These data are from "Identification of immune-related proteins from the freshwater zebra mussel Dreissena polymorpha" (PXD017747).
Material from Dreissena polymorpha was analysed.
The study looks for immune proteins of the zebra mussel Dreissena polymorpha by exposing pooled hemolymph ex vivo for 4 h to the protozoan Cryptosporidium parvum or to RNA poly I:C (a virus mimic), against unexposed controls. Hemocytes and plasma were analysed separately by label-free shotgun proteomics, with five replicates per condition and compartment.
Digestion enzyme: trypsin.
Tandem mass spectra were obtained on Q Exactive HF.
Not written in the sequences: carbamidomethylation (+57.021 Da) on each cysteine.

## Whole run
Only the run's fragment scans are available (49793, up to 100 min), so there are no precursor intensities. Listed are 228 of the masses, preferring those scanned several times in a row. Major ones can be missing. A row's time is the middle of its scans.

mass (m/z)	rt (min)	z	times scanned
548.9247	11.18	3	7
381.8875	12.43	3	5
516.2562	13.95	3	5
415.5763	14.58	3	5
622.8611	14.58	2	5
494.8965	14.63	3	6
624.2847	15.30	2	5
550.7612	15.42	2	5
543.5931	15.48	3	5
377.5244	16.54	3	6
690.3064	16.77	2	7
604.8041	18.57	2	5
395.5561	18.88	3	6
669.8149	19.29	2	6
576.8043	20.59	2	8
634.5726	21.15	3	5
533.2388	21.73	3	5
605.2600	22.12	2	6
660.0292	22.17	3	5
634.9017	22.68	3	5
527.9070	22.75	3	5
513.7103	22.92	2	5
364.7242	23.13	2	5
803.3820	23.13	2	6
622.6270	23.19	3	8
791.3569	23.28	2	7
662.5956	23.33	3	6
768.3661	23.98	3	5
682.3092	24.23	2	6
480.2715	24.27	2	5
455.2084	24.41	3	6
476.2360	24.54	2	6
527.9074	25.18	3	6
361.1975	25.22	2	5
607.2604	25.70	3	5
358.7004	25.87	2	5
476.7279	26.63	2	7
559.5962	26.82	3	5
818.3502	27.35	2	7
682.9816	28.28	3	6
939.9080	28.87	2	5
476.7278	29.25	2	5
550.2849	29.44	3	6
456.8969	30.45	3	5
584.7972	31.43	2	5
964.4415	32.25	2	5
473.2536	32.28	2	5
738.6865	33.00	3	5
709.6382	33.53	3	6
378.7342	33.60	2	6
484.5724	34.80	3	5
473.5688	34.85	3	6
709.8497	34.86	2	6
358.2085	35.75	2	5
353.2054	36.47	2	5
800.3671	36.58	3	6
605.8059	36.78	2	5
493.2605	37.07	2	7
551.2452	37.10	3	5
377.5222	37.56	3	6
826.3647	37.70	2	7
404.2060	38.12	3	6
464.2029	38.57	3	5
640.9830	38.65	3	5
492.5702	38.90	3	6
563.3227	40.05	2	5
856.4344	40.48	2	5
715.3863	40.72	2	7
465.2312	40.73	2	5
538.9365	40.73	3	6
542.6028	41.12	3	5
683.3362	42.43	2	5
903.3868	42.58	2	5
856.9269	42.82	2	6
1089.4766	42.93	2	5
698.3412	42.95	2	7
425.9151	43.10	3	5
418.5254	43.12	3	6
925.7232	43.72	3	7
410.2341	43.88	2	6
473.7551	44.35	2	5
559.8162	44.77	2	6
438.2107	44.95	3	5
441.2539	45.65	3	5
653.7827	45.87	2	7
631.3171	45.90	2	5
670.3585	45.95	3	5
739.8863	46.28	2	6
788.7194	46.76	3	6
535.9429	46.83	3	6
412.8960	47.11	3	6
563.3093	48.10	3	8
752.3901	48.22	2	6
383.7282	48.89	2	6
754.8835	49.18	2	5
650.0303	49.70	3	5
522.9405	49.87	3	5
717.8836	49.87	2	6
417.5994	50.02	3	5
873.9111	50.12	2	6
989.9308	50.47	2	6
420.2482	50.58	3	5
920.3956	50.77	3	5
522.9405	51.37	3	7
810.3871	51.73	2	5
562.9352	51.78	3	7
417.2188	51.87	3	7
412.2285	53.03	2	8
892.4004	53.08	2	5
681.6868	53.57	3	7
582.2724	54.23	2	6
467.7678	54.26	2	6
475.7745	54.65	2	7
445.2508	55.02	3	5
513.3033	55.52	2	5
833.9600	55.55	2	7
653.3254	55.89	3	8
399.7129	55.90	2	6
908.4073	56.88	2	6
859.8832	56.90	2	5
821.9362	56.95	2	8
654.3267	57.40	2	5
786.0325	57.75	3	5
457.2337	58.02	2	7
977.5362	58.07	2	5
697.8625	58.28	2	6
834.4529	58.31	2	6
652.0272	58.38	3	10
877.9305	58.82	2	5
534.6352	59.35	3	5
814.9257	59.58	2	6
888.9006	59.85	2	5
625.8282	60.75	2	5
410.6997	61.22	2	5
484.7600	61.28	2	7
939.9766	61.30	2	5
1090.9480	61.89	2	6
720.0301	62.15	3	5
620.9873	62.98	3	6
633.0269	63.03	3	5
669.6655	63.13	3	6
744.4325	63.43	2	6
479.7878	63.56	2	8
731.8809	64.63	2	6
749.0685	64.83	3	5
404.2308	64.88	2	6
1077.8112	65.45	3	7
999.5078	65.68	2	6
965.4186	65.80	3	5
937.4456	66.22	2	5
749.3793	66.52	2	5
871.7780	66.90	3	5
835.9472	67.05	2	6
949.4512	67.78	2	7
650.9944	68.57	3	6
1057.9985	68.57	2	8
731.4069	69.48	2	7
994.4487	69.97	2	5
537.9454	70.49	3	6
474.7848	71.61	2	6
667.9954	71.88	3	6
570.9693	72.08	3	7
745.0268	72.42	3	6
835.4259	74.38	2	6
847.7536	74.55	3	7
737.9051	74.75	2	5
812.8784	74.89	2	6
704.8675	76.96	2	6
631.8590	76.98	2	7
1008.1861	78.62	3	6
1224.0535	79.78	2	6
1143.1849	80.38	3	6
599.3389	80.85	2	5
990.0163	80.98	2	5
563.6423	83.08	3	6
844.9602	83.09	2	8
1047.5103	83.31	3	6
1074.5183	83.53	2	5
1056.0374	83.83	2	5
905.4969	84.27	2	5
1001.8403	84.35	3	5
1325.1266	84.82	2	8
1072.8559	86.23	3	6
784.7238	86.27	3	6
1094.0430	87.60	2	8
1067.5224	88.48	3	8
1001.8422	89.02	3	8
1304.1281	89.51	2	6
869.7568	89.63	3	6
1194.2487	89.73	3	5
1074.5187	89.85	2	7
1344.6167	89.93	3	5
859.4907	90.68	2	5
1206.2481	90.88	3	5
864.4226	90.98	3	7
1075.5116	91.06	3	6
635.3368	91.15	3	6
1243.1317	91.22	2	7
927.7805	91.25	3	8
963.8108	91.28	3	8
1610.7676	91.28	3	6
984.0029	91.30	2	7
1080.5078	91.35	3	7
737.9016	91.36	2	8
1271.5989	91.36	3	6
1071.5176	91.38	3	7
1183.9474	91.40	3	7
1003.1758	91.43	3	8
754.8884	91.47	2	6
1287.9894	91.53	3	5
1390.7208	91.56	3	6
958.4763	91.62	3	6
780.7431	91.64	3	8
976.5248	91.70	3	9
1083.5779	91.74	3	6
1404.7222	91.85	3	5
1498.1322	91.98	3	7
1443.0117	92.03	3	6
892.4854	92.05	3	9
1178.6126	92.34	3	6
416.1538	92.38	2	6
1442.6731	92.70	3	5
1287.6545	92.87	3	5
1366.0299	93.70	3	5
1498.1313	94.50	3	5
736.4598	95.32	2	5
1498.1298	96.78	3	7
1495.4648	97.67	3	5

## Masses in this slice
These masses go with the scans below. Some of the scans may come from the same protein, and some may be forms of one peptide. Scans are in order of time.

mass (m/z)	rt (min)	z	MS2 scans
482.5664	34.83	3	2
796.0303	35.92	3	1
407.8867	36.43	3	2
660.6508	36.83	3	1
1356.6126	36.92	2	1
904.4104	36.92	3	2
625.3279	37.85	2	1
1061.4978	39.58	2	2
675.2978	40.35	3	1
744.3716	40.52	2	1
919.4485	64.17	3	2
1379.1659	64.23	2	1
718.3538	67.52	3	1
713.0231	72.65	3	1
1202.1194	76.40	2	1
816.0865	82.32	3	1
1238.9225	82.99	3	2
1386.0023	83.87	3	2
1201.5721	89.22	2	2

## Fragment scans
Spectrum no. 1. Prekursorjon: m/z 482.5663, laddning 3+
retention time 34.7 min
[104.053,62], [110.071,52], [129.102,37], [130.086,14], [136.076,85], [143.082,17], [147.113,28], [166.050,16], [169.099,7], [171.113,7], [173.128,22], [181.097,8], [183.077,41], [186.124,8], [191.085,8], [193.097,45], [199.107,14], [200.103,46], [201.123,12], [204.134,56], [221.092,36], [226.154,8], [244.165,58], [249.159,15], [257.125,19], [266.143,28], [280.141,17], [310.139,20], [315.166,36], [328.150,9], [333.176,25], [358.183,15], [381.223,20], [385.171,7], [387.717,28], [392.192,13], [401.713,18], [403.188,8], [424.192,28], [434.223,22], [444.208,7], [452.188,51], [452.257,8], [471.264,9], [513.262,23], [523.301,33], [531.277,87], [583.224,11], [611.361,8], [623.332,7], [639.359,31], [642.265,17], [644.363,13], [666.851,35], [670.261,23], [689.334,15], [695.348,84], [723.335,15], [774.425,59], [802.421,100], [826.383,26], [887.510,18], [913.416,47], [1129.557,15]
Assigned peaks: y1 +K (147.113), y2 +P (244.165), y3 +H (381.223), y4 +A (452.257), y5 +A (523.301), y7 +GD (695.348), y8 +M (826.383), y9 +S (913.416), b2 +AQ (200.103), b3 +G (257.125), y1-H2O (129.102), y1-NH3 (130.086), y2-H2O (226.154), b2-NH3 (183.077), internal AAH (280.141), imm M (104.053), imm H (110.071), imm Y (136.076)
Likeliest peptide: AQGYISMGDAAHPK
Assignment confidence: 99%
Protein: Uncharacterized protein (DPMN_121836, A0A9D4GNJ1)

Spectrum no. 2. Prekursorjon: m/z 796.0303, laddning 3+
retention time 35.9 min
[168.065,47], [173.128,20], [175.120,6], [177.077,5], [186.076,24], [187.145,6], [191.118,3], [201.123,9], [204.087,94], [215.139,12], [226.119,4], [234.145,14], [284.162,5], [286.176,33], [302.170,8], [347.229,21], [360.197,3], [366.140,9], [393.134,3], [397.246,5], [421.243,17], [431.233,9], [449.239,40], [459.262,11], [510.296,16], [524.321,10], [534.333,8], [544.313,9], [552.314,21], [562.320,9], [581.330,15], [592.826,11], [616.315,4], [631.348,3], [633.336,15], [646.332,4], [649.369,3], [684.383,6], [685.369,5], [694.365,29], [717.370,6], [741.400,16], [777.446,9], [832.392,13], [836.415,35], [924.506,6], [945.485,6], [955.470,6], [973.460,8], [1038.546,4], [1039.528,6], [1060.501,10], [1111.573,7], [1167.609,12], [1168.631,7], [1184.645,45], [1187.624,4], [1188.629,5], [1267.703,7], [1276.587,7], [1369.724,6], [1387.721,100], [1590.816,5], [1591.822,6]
Assigned peaks: y5 (633.336), b2 +SI (201.123), b3 +T (302.170), b5 +IH (552.314), b6 +P (649.369), b8 +QF (924.506), b9 +N (1038.546), y5-NH3 (616.315), b3-H2O (284.162), b4-H2O (397.246), b6-H2O (631.348), a2 (173.128), a5 (524.321), HexNAc-2H2O (168.065), HexNAc-H2O (186.076), HexNAc (204.087), HexHexNAc (366.140), Y0^2+ (592.826), Y1^2+ (694.365), Y0 (1184.645), Y1 (1387.721), Y2 (1590.816), internal IT-CO (187.145), internal IT (215.139), internal PQ (226.119), Y2 13C (1591.822)
Likeliest peptide: SITIHPQFNK, glycosylated (about 1200 Da of glycan, composition uncertain), taking the precursor as the M+1 isotope peak
Assignment confidence: 90%
Protein: Uncharacterized protein (DPMN_121836, A0A9D4GNJ1)

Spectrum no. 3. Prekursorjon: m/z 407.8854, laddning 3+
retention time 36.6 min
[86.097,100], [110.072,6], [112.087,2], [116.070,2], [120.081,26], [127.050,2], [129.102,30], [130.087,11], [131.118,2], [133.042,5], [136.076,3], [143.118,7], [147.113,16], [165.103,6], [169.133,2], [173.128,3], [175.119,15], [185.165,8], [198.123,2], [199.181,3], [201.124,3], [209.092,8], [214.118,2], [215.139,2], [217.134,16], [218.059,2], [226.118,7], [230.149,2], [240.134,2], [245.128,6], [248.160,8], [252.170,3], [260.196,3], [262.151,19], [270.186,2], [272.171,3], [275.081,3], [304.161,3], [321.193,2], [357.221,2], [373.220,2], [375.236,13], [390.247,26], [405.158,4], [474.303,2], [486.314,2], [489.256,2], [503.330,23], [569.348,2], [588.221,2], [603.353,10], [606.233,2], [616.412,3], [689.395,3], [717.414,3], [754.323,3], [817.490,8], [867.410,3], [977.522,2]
Assigned peaks: y1 +K (147.113), y3 +SR (390.247), y4 +I (503.330), y4^2+ (252.170), y5 +L (616.412), y8 +GGS (817.490), y9 +C (977.522), y9^2+ (489.256), b2 +PF (245.128), b3 +C (405.158), b6 +GGS (606.233), y1-H2O (129.102), y1-NH3 (130.087), y3-NH3 (373.220), b6-H2O (588.221), a2 (217.134), internal SL-CO (173.128), internal SL (201.124), internal CG (218.059), internal CGG (275.081), imm L/I (86.097), imm R-NH3 (112.087), imm F (120.081), imm C(cam) (133.042)
Likeliest peptide: PFCGGSLISRK
Assignment confidence: 99%
Protein: Uncharacterized protein (DPMN_121836, A0A9D4GNJ1)

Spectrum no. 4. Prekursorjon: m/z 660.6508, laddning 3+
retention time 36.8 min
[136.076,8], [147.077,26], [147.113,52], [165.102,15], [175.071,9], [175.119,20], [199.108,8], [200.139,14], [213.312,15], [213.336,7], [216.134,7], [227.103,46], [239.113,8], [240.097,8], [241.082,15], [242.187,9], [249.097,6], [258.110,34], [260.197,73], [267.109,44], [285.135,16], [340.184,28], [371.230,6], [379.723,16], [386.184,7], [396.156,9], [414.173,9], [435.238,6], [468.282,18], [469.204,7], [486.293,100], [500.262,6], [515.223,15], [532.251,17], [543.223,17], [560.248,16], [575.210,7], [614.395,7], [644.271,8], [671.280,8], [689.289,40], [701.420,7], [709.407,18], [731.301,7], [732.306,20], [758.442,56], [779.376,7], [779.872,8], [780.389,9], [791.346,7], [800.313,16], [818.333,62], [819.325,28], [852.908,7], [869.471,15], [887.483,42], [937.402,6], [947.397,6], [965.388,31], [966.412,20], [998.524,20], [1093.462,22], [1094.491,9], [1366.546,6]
Assigned peaks: y1 +K (147.113), y2 +L (260.197), y4 +PE (486.293), y5 +K (614.395), y6 +S (701.420), y7 +G (758.442), y7^2+ (379.723), y8 +E (887.483), y13^2+ (779.376), y14^2+ +F (852.908), b2 +SS (175.071), b5 +TFH (560.248), b6 +E (689.289), b7 +E (818.333), b8 +F (965.388), b9 +Q (1093.462), b12 +EGS (1366.546), y2-H2O (242.187), y3-H2O (371.230), y4-H2O (468.282), y8-H2O (869.471), y8-H2O^2+ (435.238), y9-NH3 (998.524), b3-H2O (258.110), b6-H2O (671.280), b7-H2O (800.313), b8-H2O (947.397), a2 (147.077), a5 (532.251), a8 (937.402), internal PE-CO (199.108), internal SK (216.134), internal PE (227.103), internal HE-CO (239.113), internal HE-H2O (249.097), internal HE (267.109), internal FH (285.135), internal TFH (386.184), internal TFHE (515.223), internal FHEE (543.223), y13^2+ 13C (779.872)
Likeliest peptide: SSTFHEEFQEGSKPELK
Assignment confidence: 99%
Protein: Ig-like domain-containing protein (DPMN_147830, A0A9D4J3B0)

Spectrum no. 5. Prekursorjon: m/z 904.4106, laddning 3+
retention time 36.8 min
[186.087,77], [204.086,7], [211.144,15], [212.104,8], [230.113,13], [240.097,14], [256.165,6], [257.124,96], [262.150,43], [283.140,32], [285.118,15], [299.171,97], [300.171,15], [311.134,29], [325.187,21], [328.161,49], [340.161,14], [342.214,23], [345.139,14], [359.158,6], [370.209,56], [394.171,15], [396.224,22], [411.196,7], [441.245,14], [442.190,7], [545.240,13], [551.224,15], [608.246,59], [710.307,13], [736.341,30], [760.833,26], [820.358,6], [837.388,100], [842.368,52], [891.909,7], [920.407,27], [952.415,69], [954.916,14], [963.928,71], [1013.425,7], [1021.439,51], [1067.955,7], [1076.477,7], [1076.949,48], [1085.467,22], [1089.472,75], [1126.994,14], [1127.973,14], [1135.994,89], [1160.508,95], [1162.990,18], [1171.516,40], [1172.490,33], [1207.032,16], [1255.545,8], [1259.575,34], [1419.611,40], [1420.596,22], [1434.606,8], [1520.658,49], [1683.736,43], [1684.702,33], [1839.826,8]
Assigned peaks: y2 +SR (262.150), y4 +CE (551.224), y5 +G (608.246), y6 +K (736.341), y7 +T (837.388), y8 +D (952.415), y9 +H (1089.472), y9^2+ (545.240), y10 +A (1160.508), y11 +V (1259.575), y12 +C (1419.611), y12^2+ (710.307), y13 +T (1520.658), y13^2+ (760.833), y14 +Y (1683.736), y14^2+ (842.368), y15^2+ +V (891.909), y16 +G (1839.826), y16^2+ (920.407), y17^2+ +S (963.928), y18^2+ +D (1021.439), y19^2+ +Q (1085.467), y20^2+ +T (1135.994), y21^2+ +A (1171.516), y22^2+ +A (1207.032), b3 +IAN (299.171), b4 +A (370.209), b5 +A (441.245), y7-NH3 (820.358), y17-H2O^2+ (954.916), y19-NH3^2+ (1076.949), y20-H2O^2+ (1126.994), y21-NH3^2+ (1162.990), y23-NH3^2+ (1255.545), a4 (342.214), internal AN (186.087), internal TQ-H2O (212.104), internal TQ (230.113), internal ANA (257.124), internal ANAA (328.161), internal TQD (345.139), internal DSGV (359.158)
Likeliest peptide: IANAATQDSGVYTCVAHDTKGCESR
Assignment confidence: 99%
Protein: Uncharacterized protein (DPMN_121836, A0A9D4GNJ1)

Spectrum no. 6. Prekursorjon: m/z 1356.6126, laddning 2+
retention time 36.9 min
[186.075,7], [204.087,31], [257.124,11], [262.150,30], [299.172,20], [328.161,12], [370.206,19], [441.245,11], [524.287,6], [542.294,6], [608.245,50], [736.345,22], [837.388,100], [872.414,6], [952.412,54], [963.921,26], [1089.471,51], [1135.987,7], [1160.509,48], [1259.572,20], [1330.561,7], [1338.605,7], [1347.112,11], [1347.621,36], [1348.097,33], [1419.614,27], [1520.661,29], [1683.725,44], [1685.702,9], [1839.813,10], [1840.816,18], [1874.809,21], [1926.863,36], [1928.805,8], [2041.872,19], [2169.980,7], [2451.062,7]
Assigned peaks: y2 +SR (262.150), y5 +GCE (608.245), y6 +K (736.345), y7 +T (837.388), y8 +D (952.412), y9 +H (1089.471), y10 +A (1160.509), y11 +V (1259.572), y12 +C (1419.614), y13 +T (1520.661), y14 +Y (1683.725), y16 +GV (1839.813), y17 +S (1926.863), y17^2+ (963.921), y18 +D (2041.872), y20^2+ +TQ (1135.987), b3 +IAN (299.172), b4 +A (370.206), b5 +A (441.245), b6 +T (542.294), b9 +QDS (872.414), b18 (1874.809), b6-H2O (524.287), prec-H2O^2+ (1347.112), prec-NH3^2+ (1347.621), internal ANA (257.124), internal ANAA (328.161), y16 13C (1840.816)
Likeliest peptide: IANAATQDSGVYTCVAHDTKGCESR at M+1
Assignment confidence: 99%
Protein: Uncharacterized protein (DPMN_121836, A0A9D4GNJ1)

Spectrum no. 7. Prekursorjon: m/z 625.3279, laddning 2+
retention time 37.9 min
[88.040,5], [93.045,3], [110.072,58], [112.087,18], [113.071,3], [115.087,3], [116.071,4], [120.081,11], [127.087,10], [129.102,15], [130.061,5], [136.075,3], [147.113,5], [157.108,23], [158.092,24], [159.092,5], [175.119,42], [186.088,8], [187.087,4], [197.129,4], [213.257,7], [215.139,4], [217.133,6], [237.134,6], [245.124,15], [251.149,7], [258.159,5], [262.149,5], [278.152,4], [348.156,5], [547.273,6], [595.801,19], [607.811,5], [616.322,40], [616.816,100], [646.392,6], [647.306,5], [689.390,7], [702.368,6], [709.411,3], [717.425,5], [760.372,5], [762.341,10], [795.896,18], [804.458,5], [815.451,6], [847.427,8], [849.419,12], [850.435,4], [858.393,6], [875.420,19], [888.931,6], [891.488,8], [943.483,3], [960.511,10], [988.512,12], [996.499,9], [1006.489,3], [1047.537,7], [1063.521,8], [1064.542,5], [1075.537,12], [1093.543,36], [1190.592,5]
Assigned peaks: y1 +R (175.119), y2 +S (262.149), y7 (689.390), y8 +C (849.419), y9 +F (996.499), y10 +P (1093.543), y10^2+ (547.273), b7 (762.341), b8 +L (875.420), b9 +I (988.512), b10 +S (1075.537), y1-H2O (157.108), y1-NH3 (158.092), y2-NH3 (245.124), b2-NH3 (237.134), b8-NH3 (858.393), a8 (847.427), a9 (960.511), a10 (1047.537), prec-H2O^2+ (616.322), prec-NH3^2+ (616.816), imm R-NH3 (112.087), imm F (120.081)
Likeliest peptide: RPFCGGSLISR
Assignment confidence: 99%
Protein: Uncharacterized protein (DPMN_121836, A0A9D4GNJ1)

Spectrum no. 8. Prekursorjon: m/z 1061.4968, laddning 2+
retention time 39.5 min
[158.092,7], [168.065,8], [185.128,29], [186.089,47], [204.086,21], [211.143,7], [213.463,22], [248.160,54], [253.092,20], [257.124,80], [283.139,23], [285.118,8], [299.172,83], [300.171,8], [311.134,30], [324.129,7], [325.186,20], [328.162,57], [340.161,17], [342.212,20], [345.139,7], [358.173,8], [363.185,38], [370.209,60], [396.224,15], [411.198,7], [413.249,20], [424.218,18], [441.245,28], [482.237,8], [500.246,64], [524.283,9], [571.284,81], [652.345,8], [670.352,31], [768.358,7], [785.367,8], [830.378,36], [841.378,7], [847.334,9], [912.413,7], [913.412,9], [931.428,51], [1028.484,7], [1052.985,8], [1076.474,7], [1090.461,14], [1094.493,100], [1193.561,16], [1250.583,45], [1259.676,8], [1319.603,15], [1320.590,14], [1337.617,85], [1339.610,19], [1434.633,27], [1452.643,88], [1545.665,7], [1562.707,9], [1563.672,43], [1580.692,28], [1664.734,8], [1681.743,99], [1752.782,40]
Compared with scan 5, this peptide measures about 589.23 Da lighter. Shared peaks include scan 5's b3, b4 and b5. Moved by the same mass: scan 5's y7 to 248.160 (y2 here), y8 to 363.185 (y3 here), y9 to 500.246 (y4 here), y10 to 571.284 (y5 here), y12 to 830.378 (y7 here).
Assigned peaks: y2 +TK (248.160), y3 +D (363.185), y4 +H (500.246), y5 +A (571.284), y7 +CV (830.378), y8 +T (931.428), y9 +Y (1094.493), y10 +V (1193.561), y11 +G (1250.583), y12 +S (1337.617), y14 +QD (1580.692), y15 +T (1681.743), y15^2+ (841.378), y16 +A (1752.782), y17^2+ +A (912.413), b2 +IA (185.128), b3 +N (299.172), b4 +A (370.209), b5 +A (441.245), b7 +TQ (670.352), b14 (1452.643), y4-H2O (482.237), y8-H2O (913.412), y9-H2O (1076.474), y12-H2O (1319.603), y12-NH3 (1320.590), y14-NH3 (1563.672), y15-NH3 (1664.734), b5-NH3 (424.218), b6-H2O (524.283), b7-H2O (652.345), b8-NH3 (768.358), b14-H2O (1434.633), a4 (342.212), a5 (413.249), prec-NH3^2+ (1052.985), internal AN-CO (158.092), internal AN (186.089), internal HD (253.092), internal ANA (257.124), internal AHD (324.129), internal ANAA (328.162), internal TQD (345.139), internal NAAT (358.173)
Likeliest peptide: IANAATQDSGVYTCVAHDTK
Assignment confidence: 99%
Protein: Uncharacterized protein (DPMN_121836, A0A9D4GNJ1)

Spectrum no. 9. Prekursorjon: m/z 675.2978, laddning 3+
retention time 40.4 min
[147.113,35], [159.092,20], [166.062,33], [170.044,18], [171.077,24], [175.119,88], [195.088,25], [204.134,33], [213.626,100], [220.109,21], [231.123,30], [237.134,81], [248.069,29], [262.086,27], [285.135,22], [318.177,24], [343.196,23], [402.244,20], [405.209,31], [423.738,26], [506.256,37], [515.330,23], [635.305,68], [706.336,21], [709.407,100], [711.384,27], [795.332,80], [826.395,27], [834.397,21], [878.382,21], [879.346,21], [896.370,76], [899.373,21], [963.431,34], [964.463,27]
Assigned peaks: y1 +K (147.113), y2 +G (204.134), y3 +N (318.177), y4 +S (405.209), y5 +T (506.256), y6 +E (635.305), y7 +C (795.332), y8 +T (896.370), b3 +KVD (343.196), b6 +DTF (706.336), b8 +AG (834.397), b9 +E (963.431), y8-H2O (878.382), y8-NH3 (879.346)
Likeliest peptide: KVDDTFAGEYTCETSNGK at M+2
Assignment confidence: 99%
Protein: Ig-like domain-containing protein (DPMN_147830, A0A9D4J3B0)

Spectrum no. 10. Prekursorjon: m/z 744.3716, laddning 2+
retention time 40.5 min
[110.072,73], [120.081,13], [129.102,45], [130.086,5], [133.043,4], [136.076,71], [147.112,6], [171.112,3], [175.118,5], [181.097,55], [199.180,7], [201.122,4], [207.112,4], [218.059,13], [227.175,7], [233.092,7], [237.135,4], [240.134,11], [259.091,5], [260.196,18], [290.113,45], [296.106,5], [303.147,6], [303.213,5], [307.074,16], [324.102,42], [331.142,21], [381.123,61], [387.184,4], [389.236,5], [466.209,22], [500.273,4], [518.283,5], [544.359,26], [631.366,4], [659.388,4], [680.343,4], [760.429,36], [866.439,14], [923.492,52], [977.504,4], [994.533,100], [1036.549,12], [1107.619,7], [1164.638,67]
Assigned peaks: y1 +K (147.112), y4 +QVR[+14.0157] (544.359), y5 +D (659.388), y6 +T (760.429), y7 +Y (923.492), y8 +A (994.533), y9 +I (1107.619), y10 +G (1164.638), b2 +YC (324.102), b3 +G (381.123), y1-H2O (129.102), y1-NH3 (130.086), y8-NH3 (977.504), a2 (296.106), internal GI (171.112), internal CG (218.059), internal CGI (331.142), imm C(cam) (133.043), imm Y (136.076)
Likeliest peptide: YCGIAYTDQVR[+14.0157]K
Assignment confidence: 55%
Could also be: YCGIAYTD[+14.0157]QVRK (confidence 10%)
Protein: Uncharacterized protein (DPMN_121836, A0A9D4GNJ1), if the peptide is right

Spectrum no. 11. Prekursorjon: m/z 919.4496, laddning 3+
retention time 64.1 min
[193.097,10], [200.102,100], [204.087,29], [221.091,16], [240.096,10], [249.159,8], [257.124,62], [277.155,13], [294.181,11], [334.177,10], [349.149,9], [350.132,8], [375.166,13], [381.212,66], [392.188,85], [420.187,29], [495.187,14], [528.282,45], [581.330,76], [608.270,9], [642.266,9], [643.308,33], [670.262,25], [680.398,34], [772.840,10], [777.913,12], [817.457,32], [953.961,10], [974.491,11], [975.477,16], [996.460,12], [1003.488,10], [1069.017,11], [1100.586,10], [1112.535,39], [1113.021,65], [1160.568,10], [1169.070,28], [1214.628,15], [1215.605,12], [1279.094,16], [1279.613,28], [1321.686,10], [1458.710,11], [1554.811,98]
Compared with scan 1, this peptide measures about 1310.65 Da heavier. Shared peaks include scan 1's b2 and b3. Shifted by that mass: scan 1's y2 to 1554.811 (y13 here).
Assigned peaks: y3 +FSK (381.212), y5 +SL (581.330), y6 +V (680.398), y7 +H (817.457), y9 +PW (1100.586), y10 +N (1214.628), y13 +PKD (1554.811), y13^2+ (777.913), y18^2+ (1003.488), y19^2+ +M (1069.017), y20^2+ +S (1112.535), y21^2+ +I (1169.070), b2 +AQ (200.102), b3 +G (257.124), b4 +Y (420.187), y21-NH3^2+ (1160.568), b3-NH3 (240.096), internal GY-CO (193.097), internal GY (221.091), internal YI-CO (249.159), internal YI (277.155), internal GYI (334.177), internal QGY (349.149)
Likeliest peptide: AQGYISMGDAAHPKDNPWHVSLFSK
Assignment confidence: 99%
Protein: Uncharacterized protein (DPMN_121836, A0A9D4GNJ1)

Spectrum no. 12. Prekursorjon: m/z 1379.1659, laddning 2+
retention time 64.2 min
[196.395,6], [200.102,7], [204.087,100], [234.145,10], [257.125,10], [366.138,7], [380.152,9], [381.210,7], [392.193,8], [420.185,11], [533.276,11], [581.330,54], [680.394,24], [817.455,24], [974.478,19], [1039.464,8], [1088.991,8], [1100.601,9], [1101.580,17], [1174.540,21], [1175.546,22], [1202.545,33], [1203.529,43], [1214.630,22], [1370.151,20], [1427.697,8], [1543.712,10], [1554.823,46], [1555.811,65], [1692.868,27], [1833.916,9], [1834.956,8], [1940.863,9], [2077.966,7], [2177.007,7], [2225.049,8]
Assigned peaks: y2 +SK (234.145), y3 +F (381.210), y5 +SL (581.330), y6 +V (680.394), y7 +H (817.455), y9 +PW (1100.601), y10 +N (1214.630), y13 +PKD (1554.823), y16 +AAH (1833.916), b2 +AQ (200.102), b3 +G (257.125), b4 +Y (420.185), b5 +I (533.276), b12 (1202.545), b14 +PK (1427.697), a4 (392.193), prec-NH3^2+ (1370.151)
Likeliest peptide: AQGYISMGDAAHPKDNPWHVSLFSK at M+1
Assignment confidence: 90%
Could also be: AQGYISMGDAAHPKDN[+0.9840]PWHVSLFSK (confidence 10%)
Protein: Uncharacterized protein (DPMN_121836, A0A9D4GNJ1)

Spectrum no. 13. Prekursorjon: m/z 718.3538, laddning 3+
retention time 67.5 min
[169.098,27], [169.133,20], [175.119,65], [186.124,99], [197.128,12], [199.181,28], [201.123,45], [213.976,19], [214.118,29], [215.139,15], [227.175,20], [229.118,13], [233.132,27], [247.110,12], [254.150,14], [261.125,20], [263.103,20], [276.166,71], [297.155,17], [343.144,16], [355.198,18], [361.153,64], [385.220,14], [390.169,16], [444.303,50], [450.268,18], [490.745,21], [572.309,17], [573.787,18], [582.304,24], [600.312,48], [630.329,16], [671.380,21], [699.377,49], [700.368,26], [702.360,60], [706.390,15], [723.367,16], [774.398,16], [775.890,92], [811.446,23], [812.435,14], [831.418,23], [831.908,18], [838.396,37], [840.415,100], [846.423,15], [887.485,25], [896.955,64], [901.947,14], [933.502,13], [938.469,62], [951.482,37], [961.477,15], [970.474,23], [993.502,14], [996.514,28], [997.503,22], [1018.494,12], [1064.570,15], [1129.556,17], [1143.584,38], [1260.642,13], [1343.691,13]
Assigned peaks: y1 +R (175.119), y3 +LR (444.303), y10^2+ (573.787), y11^2+ +L (630.329), y13^2+ +GS (702.360), y14^2+ +F (775.890), y15^2+ +E (840.415), y16^2+ +I (896.955), y17^2+ +M[+15.9949] (970.474), b2 +NV (214.118), b3 +M[+15.9949] (361.153), y7-NH3 (811.446), y17-CH4SO^2+ (938.469), b3-CH4SO (297.155), b3-H2O (343.144), a2 (186.124), internal AP (169.098), internal SL (201.123), internal DL (229.118), internal M[+15.9949]I-CO (233.132), internal VM[+15.9949] (247.110), internal M[+15.9949]I (261.125), internal DLR (385.220), internal M[+15.9949]IE (390.169)
Likeliest peptide: NVM[+15.9949]IEFGSLSCAPTADLRR
Assignment confidence: 99%
Protein: Uncharacterized protein (DPMN_121836, A0A9D4GNJ1)

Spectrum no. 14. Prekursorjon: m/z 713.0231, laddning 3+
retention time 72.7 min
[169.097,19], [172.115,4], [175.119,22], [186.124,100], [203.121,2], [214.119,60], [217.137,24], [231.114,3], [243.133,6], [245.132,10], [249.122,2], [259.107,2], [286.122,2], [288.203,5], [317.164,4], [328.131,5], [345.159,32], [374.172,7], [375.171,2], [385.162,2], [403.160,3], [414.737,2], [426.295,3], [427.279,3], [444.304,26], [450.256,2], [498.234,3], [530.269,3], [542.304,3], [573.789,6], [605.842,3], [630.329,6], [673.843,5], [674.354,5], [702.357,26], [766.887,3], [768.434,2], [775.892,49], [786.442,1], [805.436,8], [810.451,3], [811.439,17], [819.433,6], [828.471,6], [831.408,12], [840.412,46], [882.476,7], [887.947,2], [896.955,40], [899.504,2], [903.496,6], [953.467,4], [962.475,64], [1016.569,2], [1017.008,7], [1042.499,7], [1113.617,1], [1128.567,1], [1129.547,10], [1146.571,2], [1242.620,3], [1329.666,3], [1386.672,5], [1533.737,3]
Against scan 13, this peptide measures about 15.99 Da lighter. Shared peaks include scan 13's y1, y3, y10^2+, y11^2+, y13^2+, y14^2+, y15^2+ and y16^2+. Shifted by that mass, divided by the ion's charge: scan 13's b3 to 345.159, y17^2+ to 962.475.
Assigned peaks: y1 +R (175.119), y3 +LR (444.304), y7 (828.471), y7^2+ (414.737), y8 +A (899.504), y8^2+ (450.256), y9^2+ +C (530.269), y10 +S (1146.571), y10^2+ (573.789), y11^2+ +L (630.329), y12^2+ +S (673.843), y13^2+ +G (702.357), y14^2+ +F (775.892), y15^2+ +E (840.412), y16^2+ +I (896.955), y17^2+ +M (962.475), b2 +NV (214.119), b3 +M (345.159), y3-H2O (426.295), y3-NH3 (427.279), y4-NH3 (542.304), y7-H2O (810.451), y7-NH3 (811.439), y8-NH3 (882.476), y10-H2O (1128.567), y10-NH3 (1129.547), y11-NH3 (1242.620), y12-NH3 (1329.666), y13-NH3 (1386.672), y14-NH3 (1533.737), y14-H2O^2+ (766.887), y15-H2O^2+ (831.408), y16-H2O^2+ (887.947), y17-H2O^2+ (953.467), b3-NH3 (328.131), a2 (186.124), a3 (317.164), internal AP (169.097), internal VM-CO (203.121), internal MI-CO (217.137), internal VM (231.114), internal IE (243.133), internal MI (245.132), internal MIE (374.172)
Likeliest peptide: NVMIEFGSLSCAPTADLRR
Assignment confidence: 99%
Protein: Uncharacterized protein (DPMN_121836, A0A9D4GNJ1)

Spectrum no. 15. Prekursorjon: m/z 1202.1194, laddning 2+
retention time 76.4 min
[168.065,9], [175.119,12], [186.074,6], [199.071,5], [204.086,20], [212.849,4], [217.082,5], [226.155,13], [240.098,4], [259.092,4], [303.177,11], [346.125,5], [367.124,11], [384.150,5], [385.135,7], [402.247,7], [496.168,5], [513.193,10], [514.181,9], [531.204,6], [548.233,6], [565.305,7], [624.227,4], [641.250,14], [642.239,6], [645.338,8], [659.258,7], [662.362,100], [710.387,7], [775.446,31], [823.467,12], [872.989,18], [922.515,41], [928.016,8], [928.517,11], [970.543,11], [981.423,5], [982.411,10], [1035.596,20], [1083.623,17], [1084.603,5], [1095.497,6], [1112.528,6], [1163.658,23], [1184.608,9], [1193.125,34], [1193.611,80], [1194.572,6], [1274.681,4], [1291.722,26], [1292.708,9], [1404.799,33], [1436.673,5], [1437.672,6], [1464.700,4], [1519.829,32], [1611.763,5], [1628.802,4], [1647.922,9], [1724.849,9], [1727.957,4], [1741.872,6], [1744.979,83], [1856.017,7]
Assigned peaks: y1 +R (175.119), y2 +Q (303.177), y3 +V (402.247), y4 +Y (565.305), y5 +P (662.362), y6 +L (775.446), y7 +F (922.515), y8 +I (1035.596), y9 +Q (1163.658), y10 +Q (1291.722), y11 +L (1404.799), y12 +D (1519.829), y13 +K (1647.922), y14 +P (1744.979), y14^2+ (872.989), b5 (531.204), b6 +Q (659.258), b10 (1112.528), b14 (1628.802), b15 +L (1741.872), y5-NH3 (645.338), y10-NH3 (1274.681), y14-NH3 (1727.957), y15-NH3 (1856.017), y15-H2O^2+ (928.016), y15-NH3^2+ (928.517), b4-H2O (384.150), b4-NH3 (385.135), b5-H2O (513.193), b5-NH3 (514.181), b6-H2O (641.250), b6-NH3 (642.239), b9-H2O (981.423), b9-NH3 (982.411), b10-NH3 (1095.497), b13-NH3 (1464.700), b14-NH3 (1611.763), b15-NH3 (1724.849), prec-H2O^2+ (1193.125), prec-NH3^2+ (1193.611), internal SE-H2O (199.071), internal SE (217.082), internal PK (226.155), internal EE (259.092), internal SEE (346.125), internal PKDLQQ (710.387)
Likeliest peptide: QGSEEQPKDLQQIFLPYVQR
Assignment confidence: 99%
Protein: Uncharacterized protein (DPMN_121836, A0A9D4GNJ1)

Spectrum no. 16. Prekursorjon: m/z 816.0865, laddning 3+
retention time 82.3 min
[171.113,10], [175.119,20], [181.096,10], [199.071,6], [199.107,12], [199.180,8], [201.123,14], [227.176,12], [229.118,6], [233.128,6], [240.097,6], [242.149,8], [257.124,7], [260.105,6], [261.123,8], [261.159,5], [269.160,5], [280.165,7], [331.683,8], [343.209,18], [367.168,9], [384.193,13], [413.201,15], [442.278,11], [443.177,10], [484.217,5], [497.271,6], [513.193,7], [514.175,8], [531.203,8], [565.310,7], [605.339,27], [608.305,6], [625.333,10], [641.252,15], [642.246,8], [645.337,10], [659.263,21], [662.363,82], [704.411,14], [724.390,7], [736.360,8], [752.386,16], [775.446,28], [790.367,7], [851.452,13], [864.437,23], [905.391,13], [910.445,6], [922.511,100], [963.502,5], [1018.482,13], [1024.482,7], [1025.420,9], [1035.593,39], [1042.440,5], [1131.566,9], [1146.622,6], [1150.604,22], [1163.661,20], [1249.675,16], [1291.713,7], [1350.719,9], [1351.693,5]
Relative to scan 15, this peptide measures about 43.01 Da heavier. Recurring here: that scan's y1, y4, y5, y6, y7, y8, y9 and y10.
Assigned peaks: y1 +R (175.119), y4 +YVQ (565.310), y5 +P (662.363), y5^2+ (331.683), y6 +L (775.446), y7 +F (922.511), y8 +I (1035.593), y9 +Q (1163.661), y10 +Q (1291.713), b5 (531.203), b6 +Q (659.263), b9 +PK[+43.0058]D (1042.440), y5-NH3 (645.337), y9-NH3 (1146.622), b5-H2O (513.193), b5-NH3 (514.175), b6-H2O (641.252), b9-NH3 (1025.420), internal DL-CO (201.123), internal DL (229.118), internal PY-CO (233.128), internal LQ (242.149), internal QQ (257.124), internal PY (261.123), internal IF (261.159), internal PK[+43.0058] (269.160), internal PK[+43.0058]DL (497.271), internal PK[+43.0058]DLQ (625.333)
Likeliest peptide: QGSEEQPK[+43.0058]DLQQIFLPYVQR
Assignment confidence: 90%
Protein: Uncharacterized protein (DPMN_121836, A0A9D4GNJ1)

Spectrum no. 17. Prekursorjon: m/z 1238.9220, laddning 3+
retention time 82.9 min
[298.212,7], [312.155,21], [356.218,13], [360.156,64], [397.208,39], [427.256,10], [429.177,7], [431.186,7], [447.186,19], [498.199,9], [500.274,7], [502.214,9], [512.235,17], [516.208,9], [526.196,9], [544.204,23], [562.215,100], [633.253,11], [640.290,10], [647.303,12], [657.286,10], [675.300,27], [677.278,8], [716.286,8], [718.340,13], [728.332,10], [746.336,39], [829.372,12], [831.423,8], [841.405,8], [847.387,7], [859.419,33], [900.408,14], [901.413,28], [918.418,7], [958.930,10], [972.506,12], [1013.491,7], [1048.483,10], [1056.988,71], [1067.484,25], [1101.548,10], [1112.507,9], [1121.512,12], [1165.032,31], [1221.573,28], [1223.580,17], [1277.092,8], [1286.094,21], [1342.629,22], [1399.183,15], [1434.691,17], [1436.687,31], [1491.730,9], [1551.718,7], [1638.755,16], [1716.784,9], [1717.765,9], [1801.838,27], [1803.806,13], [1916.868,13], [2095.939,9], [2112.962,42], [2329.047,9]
Assigned peaks: y3 +YSK (397.208), y4 +D (512.235), y5 +Q (640.290), y9 (1067.484), y10 +R (1223.580), y12 +NV (1436.687), y13 +D (1551.718), y14 +S (1638.755), y15 +Y (1801.838), y15^2+ (901.413), y16 +D (1916.868), y16^2+ (958.930), y18 +PV (2112.962), y18^2+ (1056.988), y19^2+ +E (1121.512), y20 +S (2329.047), y20^2+ (1165.032), y21^2+ +L (1221.573), y22^2+ +E (1286.094), y23^2+ +L (1342.629), y24^2+ +L (1399.183), y25^2+ +A (1434.691), b8 (847.387), b9 +A (918.418), y18-NH3 (2095.939), y18-NH3^2+ (1048.483), y19-H2O^2+ (1112.507), y22-H2O^2+ (1277.092), b7-H2O (716.286), b8-H2O (829.372), b9-H2O (900.408), b10-H2O (1013.491), internal IAL (298.212), internal PVD (312.155), internal LLE (356.218), internal PFD (360.156), internal ALLE (427.256), internal PFDS (447.186), internal PFDSD (562.215), internal PFDSDI (675.300), internal PVDYSD (677.278)
Likeliest peptide: TAPFDSDIALLELSEPVDYSDNVRPACVQDYSK
Assignment confidence: 99%
Protein: Uncharacterized protein (DPMN_121836, A0A9D4GNJ1)

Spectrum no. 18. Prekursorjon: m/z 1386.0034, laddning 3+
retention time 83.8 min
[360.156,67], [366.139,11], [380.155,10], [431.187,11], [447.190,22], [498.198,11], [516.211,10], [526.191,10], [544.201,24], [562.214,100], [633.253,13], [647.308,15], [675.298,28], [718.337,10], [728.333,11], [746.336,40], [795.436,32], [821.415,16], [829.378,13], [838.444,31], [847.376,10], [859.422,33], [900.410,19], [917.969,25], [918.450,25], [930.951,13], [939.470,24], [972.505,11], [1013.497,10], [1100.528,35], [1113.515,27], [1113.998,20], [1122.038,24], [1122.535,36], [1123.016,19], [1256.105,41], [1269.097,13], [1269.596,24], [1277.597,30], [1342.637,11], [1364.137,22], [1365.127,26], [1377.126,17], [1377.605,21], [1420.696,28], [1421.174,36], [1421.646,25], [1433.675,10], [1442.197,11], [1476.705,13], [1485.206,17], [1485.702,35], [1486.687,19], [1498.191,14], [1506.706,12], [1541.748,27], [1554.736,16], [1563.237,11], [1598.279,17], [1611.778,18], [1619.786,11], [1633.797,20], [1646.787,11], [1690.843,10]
Assigned peaks: no assignments
Likeliest peptide: not identified

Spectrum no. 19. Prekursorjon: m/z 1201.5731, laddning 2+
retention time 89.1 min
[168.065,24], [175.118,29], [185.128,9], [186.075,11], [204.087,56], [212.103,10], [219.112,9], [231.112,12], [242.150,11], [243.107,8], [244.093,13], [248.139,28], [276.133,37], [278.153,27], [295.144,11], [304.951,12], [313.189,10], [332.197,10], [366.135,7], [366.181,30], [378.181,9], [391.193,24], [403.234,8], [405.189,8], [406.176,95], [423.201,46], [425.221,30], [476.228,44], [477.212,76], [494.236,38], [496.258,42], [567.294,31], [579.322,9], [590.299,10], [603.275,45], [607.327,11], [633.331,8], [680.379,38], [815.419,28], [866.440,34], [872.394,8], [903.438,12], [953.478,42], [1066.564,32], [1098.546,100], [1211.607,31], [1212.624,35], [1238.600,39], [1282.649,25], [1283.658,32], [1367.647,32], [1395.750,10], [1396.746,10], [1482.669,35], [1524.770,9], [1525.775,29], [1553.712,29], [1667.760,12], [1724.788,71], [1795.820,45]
Assigned peaks: y2 +MK (278.153), y3 +F (425.221), y4 +A (496.258), y5 +A (567.294), y6 +L (680.379), y8 +GE (866.440), y9 +S (953.478), y10 +L (1066.564), y12 +GD (1238.600), y13 +E (1367.647), y14 +D (1482.669), y15 +A (1553.712), y16 +N (1667.760), y17 +G (1724.788), y18 +A (1795.820), b2 +QF (276.133), b3 +F (423.201), b4 +A (494.236), b5 +L (607.327), b3-H2O (405.189), b3-NH3 (406.176), b4-H2O (476.228), b4-NH3 (477.212), b5-NH3 (590.299), b9-NH3 (903.438), a2 (248.139), internal AL (185.128), internal FA (219.112), internal LAG (242.150), internal AGN (243.107), internal FF (295.144), internal ALAG (313.189), internal FAL (332.197), internal FFA (366.181), internal FALA (403.234)
Likeliest peptide: QFFALAGNADEGDLSGELAAFMK
Assignment confidence: 99%
Protein: Uncharacterized protein (DPMN_118369, A0A9D4JLL8)

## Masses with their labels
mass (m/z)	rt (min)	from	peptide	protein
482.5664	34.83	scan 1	AQGYISMGDAAHPK	Uncharacterized protein (A0A9D4GNJ1)
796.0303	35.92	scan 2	SITIHPQFNK plus an N-glycan near 1200 Da; its composition is open, taking the precursor as the M+1 isotope peak	Uncharacterized protein (A0A9D4GNJ1)
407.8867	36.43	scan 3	PFCGGSLISRK	Uncharacterized protein (A0A9D4GNJ1)
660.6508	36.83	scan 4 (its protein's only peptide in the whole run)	SSTFHEEFQEGSKPELK	Ig-like domain-containing protein (A0A9D4J3B0) (rests on one peptide)
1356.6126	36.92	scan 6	IANAATQDSGVYTCVAHDTKGCESR at M+1	Uncharacterized protein (A0A9D4GNJ1)
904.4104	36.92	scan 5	IANAATQDSGVYTCVAHDTKGCESR	Uncharacterized protein (A0A9D4GNJ1)
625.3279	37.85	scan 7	RPFCGGSLISR	Uncharacterized protein (A0A9D4GNJ1)
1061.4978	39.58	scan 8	IANAATQDSGVYTCVAHDTK	Uncharacterized protein (A0A9D4GNJ1)
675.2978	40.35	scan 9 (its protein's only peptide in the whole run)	KVDDTFAGEYTCETSNGK at M+2	Ig-like domain-containing protein (A0A9D4J3B0) (rests on one peptide)
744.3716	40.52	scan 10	YCGIAYTDQVR[+14.0157]K (uncertain)	Uncharacterized protein (A0A9D4GNJ1), if the peptide is right
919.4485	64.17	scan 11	AQGYISMGDAAHPKDNPWHVSLFSK	Uncharacterized protein (A0A9D4GNJ1)
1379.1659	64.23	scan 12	AQGYISMGDAAHPKDNPWHVSLFSK at M+1	Uncharacterized protein (A0A9D4GNJ1)
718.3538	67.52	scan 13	NVM[+15.9949]IEFGSLSCAPTADLRR	Uncharacterized protein (A0A9D4GNJ1)
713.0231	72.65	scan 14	NVMIEFGSLSCAPTADLRR	Uncharacterized protein (A0A9D4GNJ1)
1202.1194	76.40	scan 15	QGSEEQPKDLQQIFLPYVQR	Uncharacterized protein (A0A9D4GNJ1)
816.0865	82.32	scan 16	QGSEEQPK[+43.0058]DLQQIFLPYVQR	Uncharacterized protein (A0A9D4GNJ1)
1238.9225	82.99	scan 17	TAPFDSDIALLELSEPVDYSDNVRPACVQDYSK	Uncharacterized protein (A0A9D4GNJ1)
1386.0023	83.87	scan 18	unlabelled	-
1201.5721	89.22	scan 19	QFFALAGNADEGDLSGELAAFMK	Uncharacterized protein (A0A9D4JLL8)

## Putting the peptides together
- Scans 1, 2, 3, 5, 6, 7, 8, 11, 12, 13, 14, 15, 16 and 17: 10 peptides of Uncharacterized protein (DPMN_121836, A0A9D4GNJ1). These scans cover residues 123-147, 177-201, 205-216, 237-255, 259-301 and 324-343 of its 442 residues. Scan 10 may belong here too.
- Scans 4 and 9: 2 peptides of Ig-like domain-containing protein (DPMN_147830, A0A9D4J3B0). These scans cover residues 62-79 and 99-115 of its 176 residues.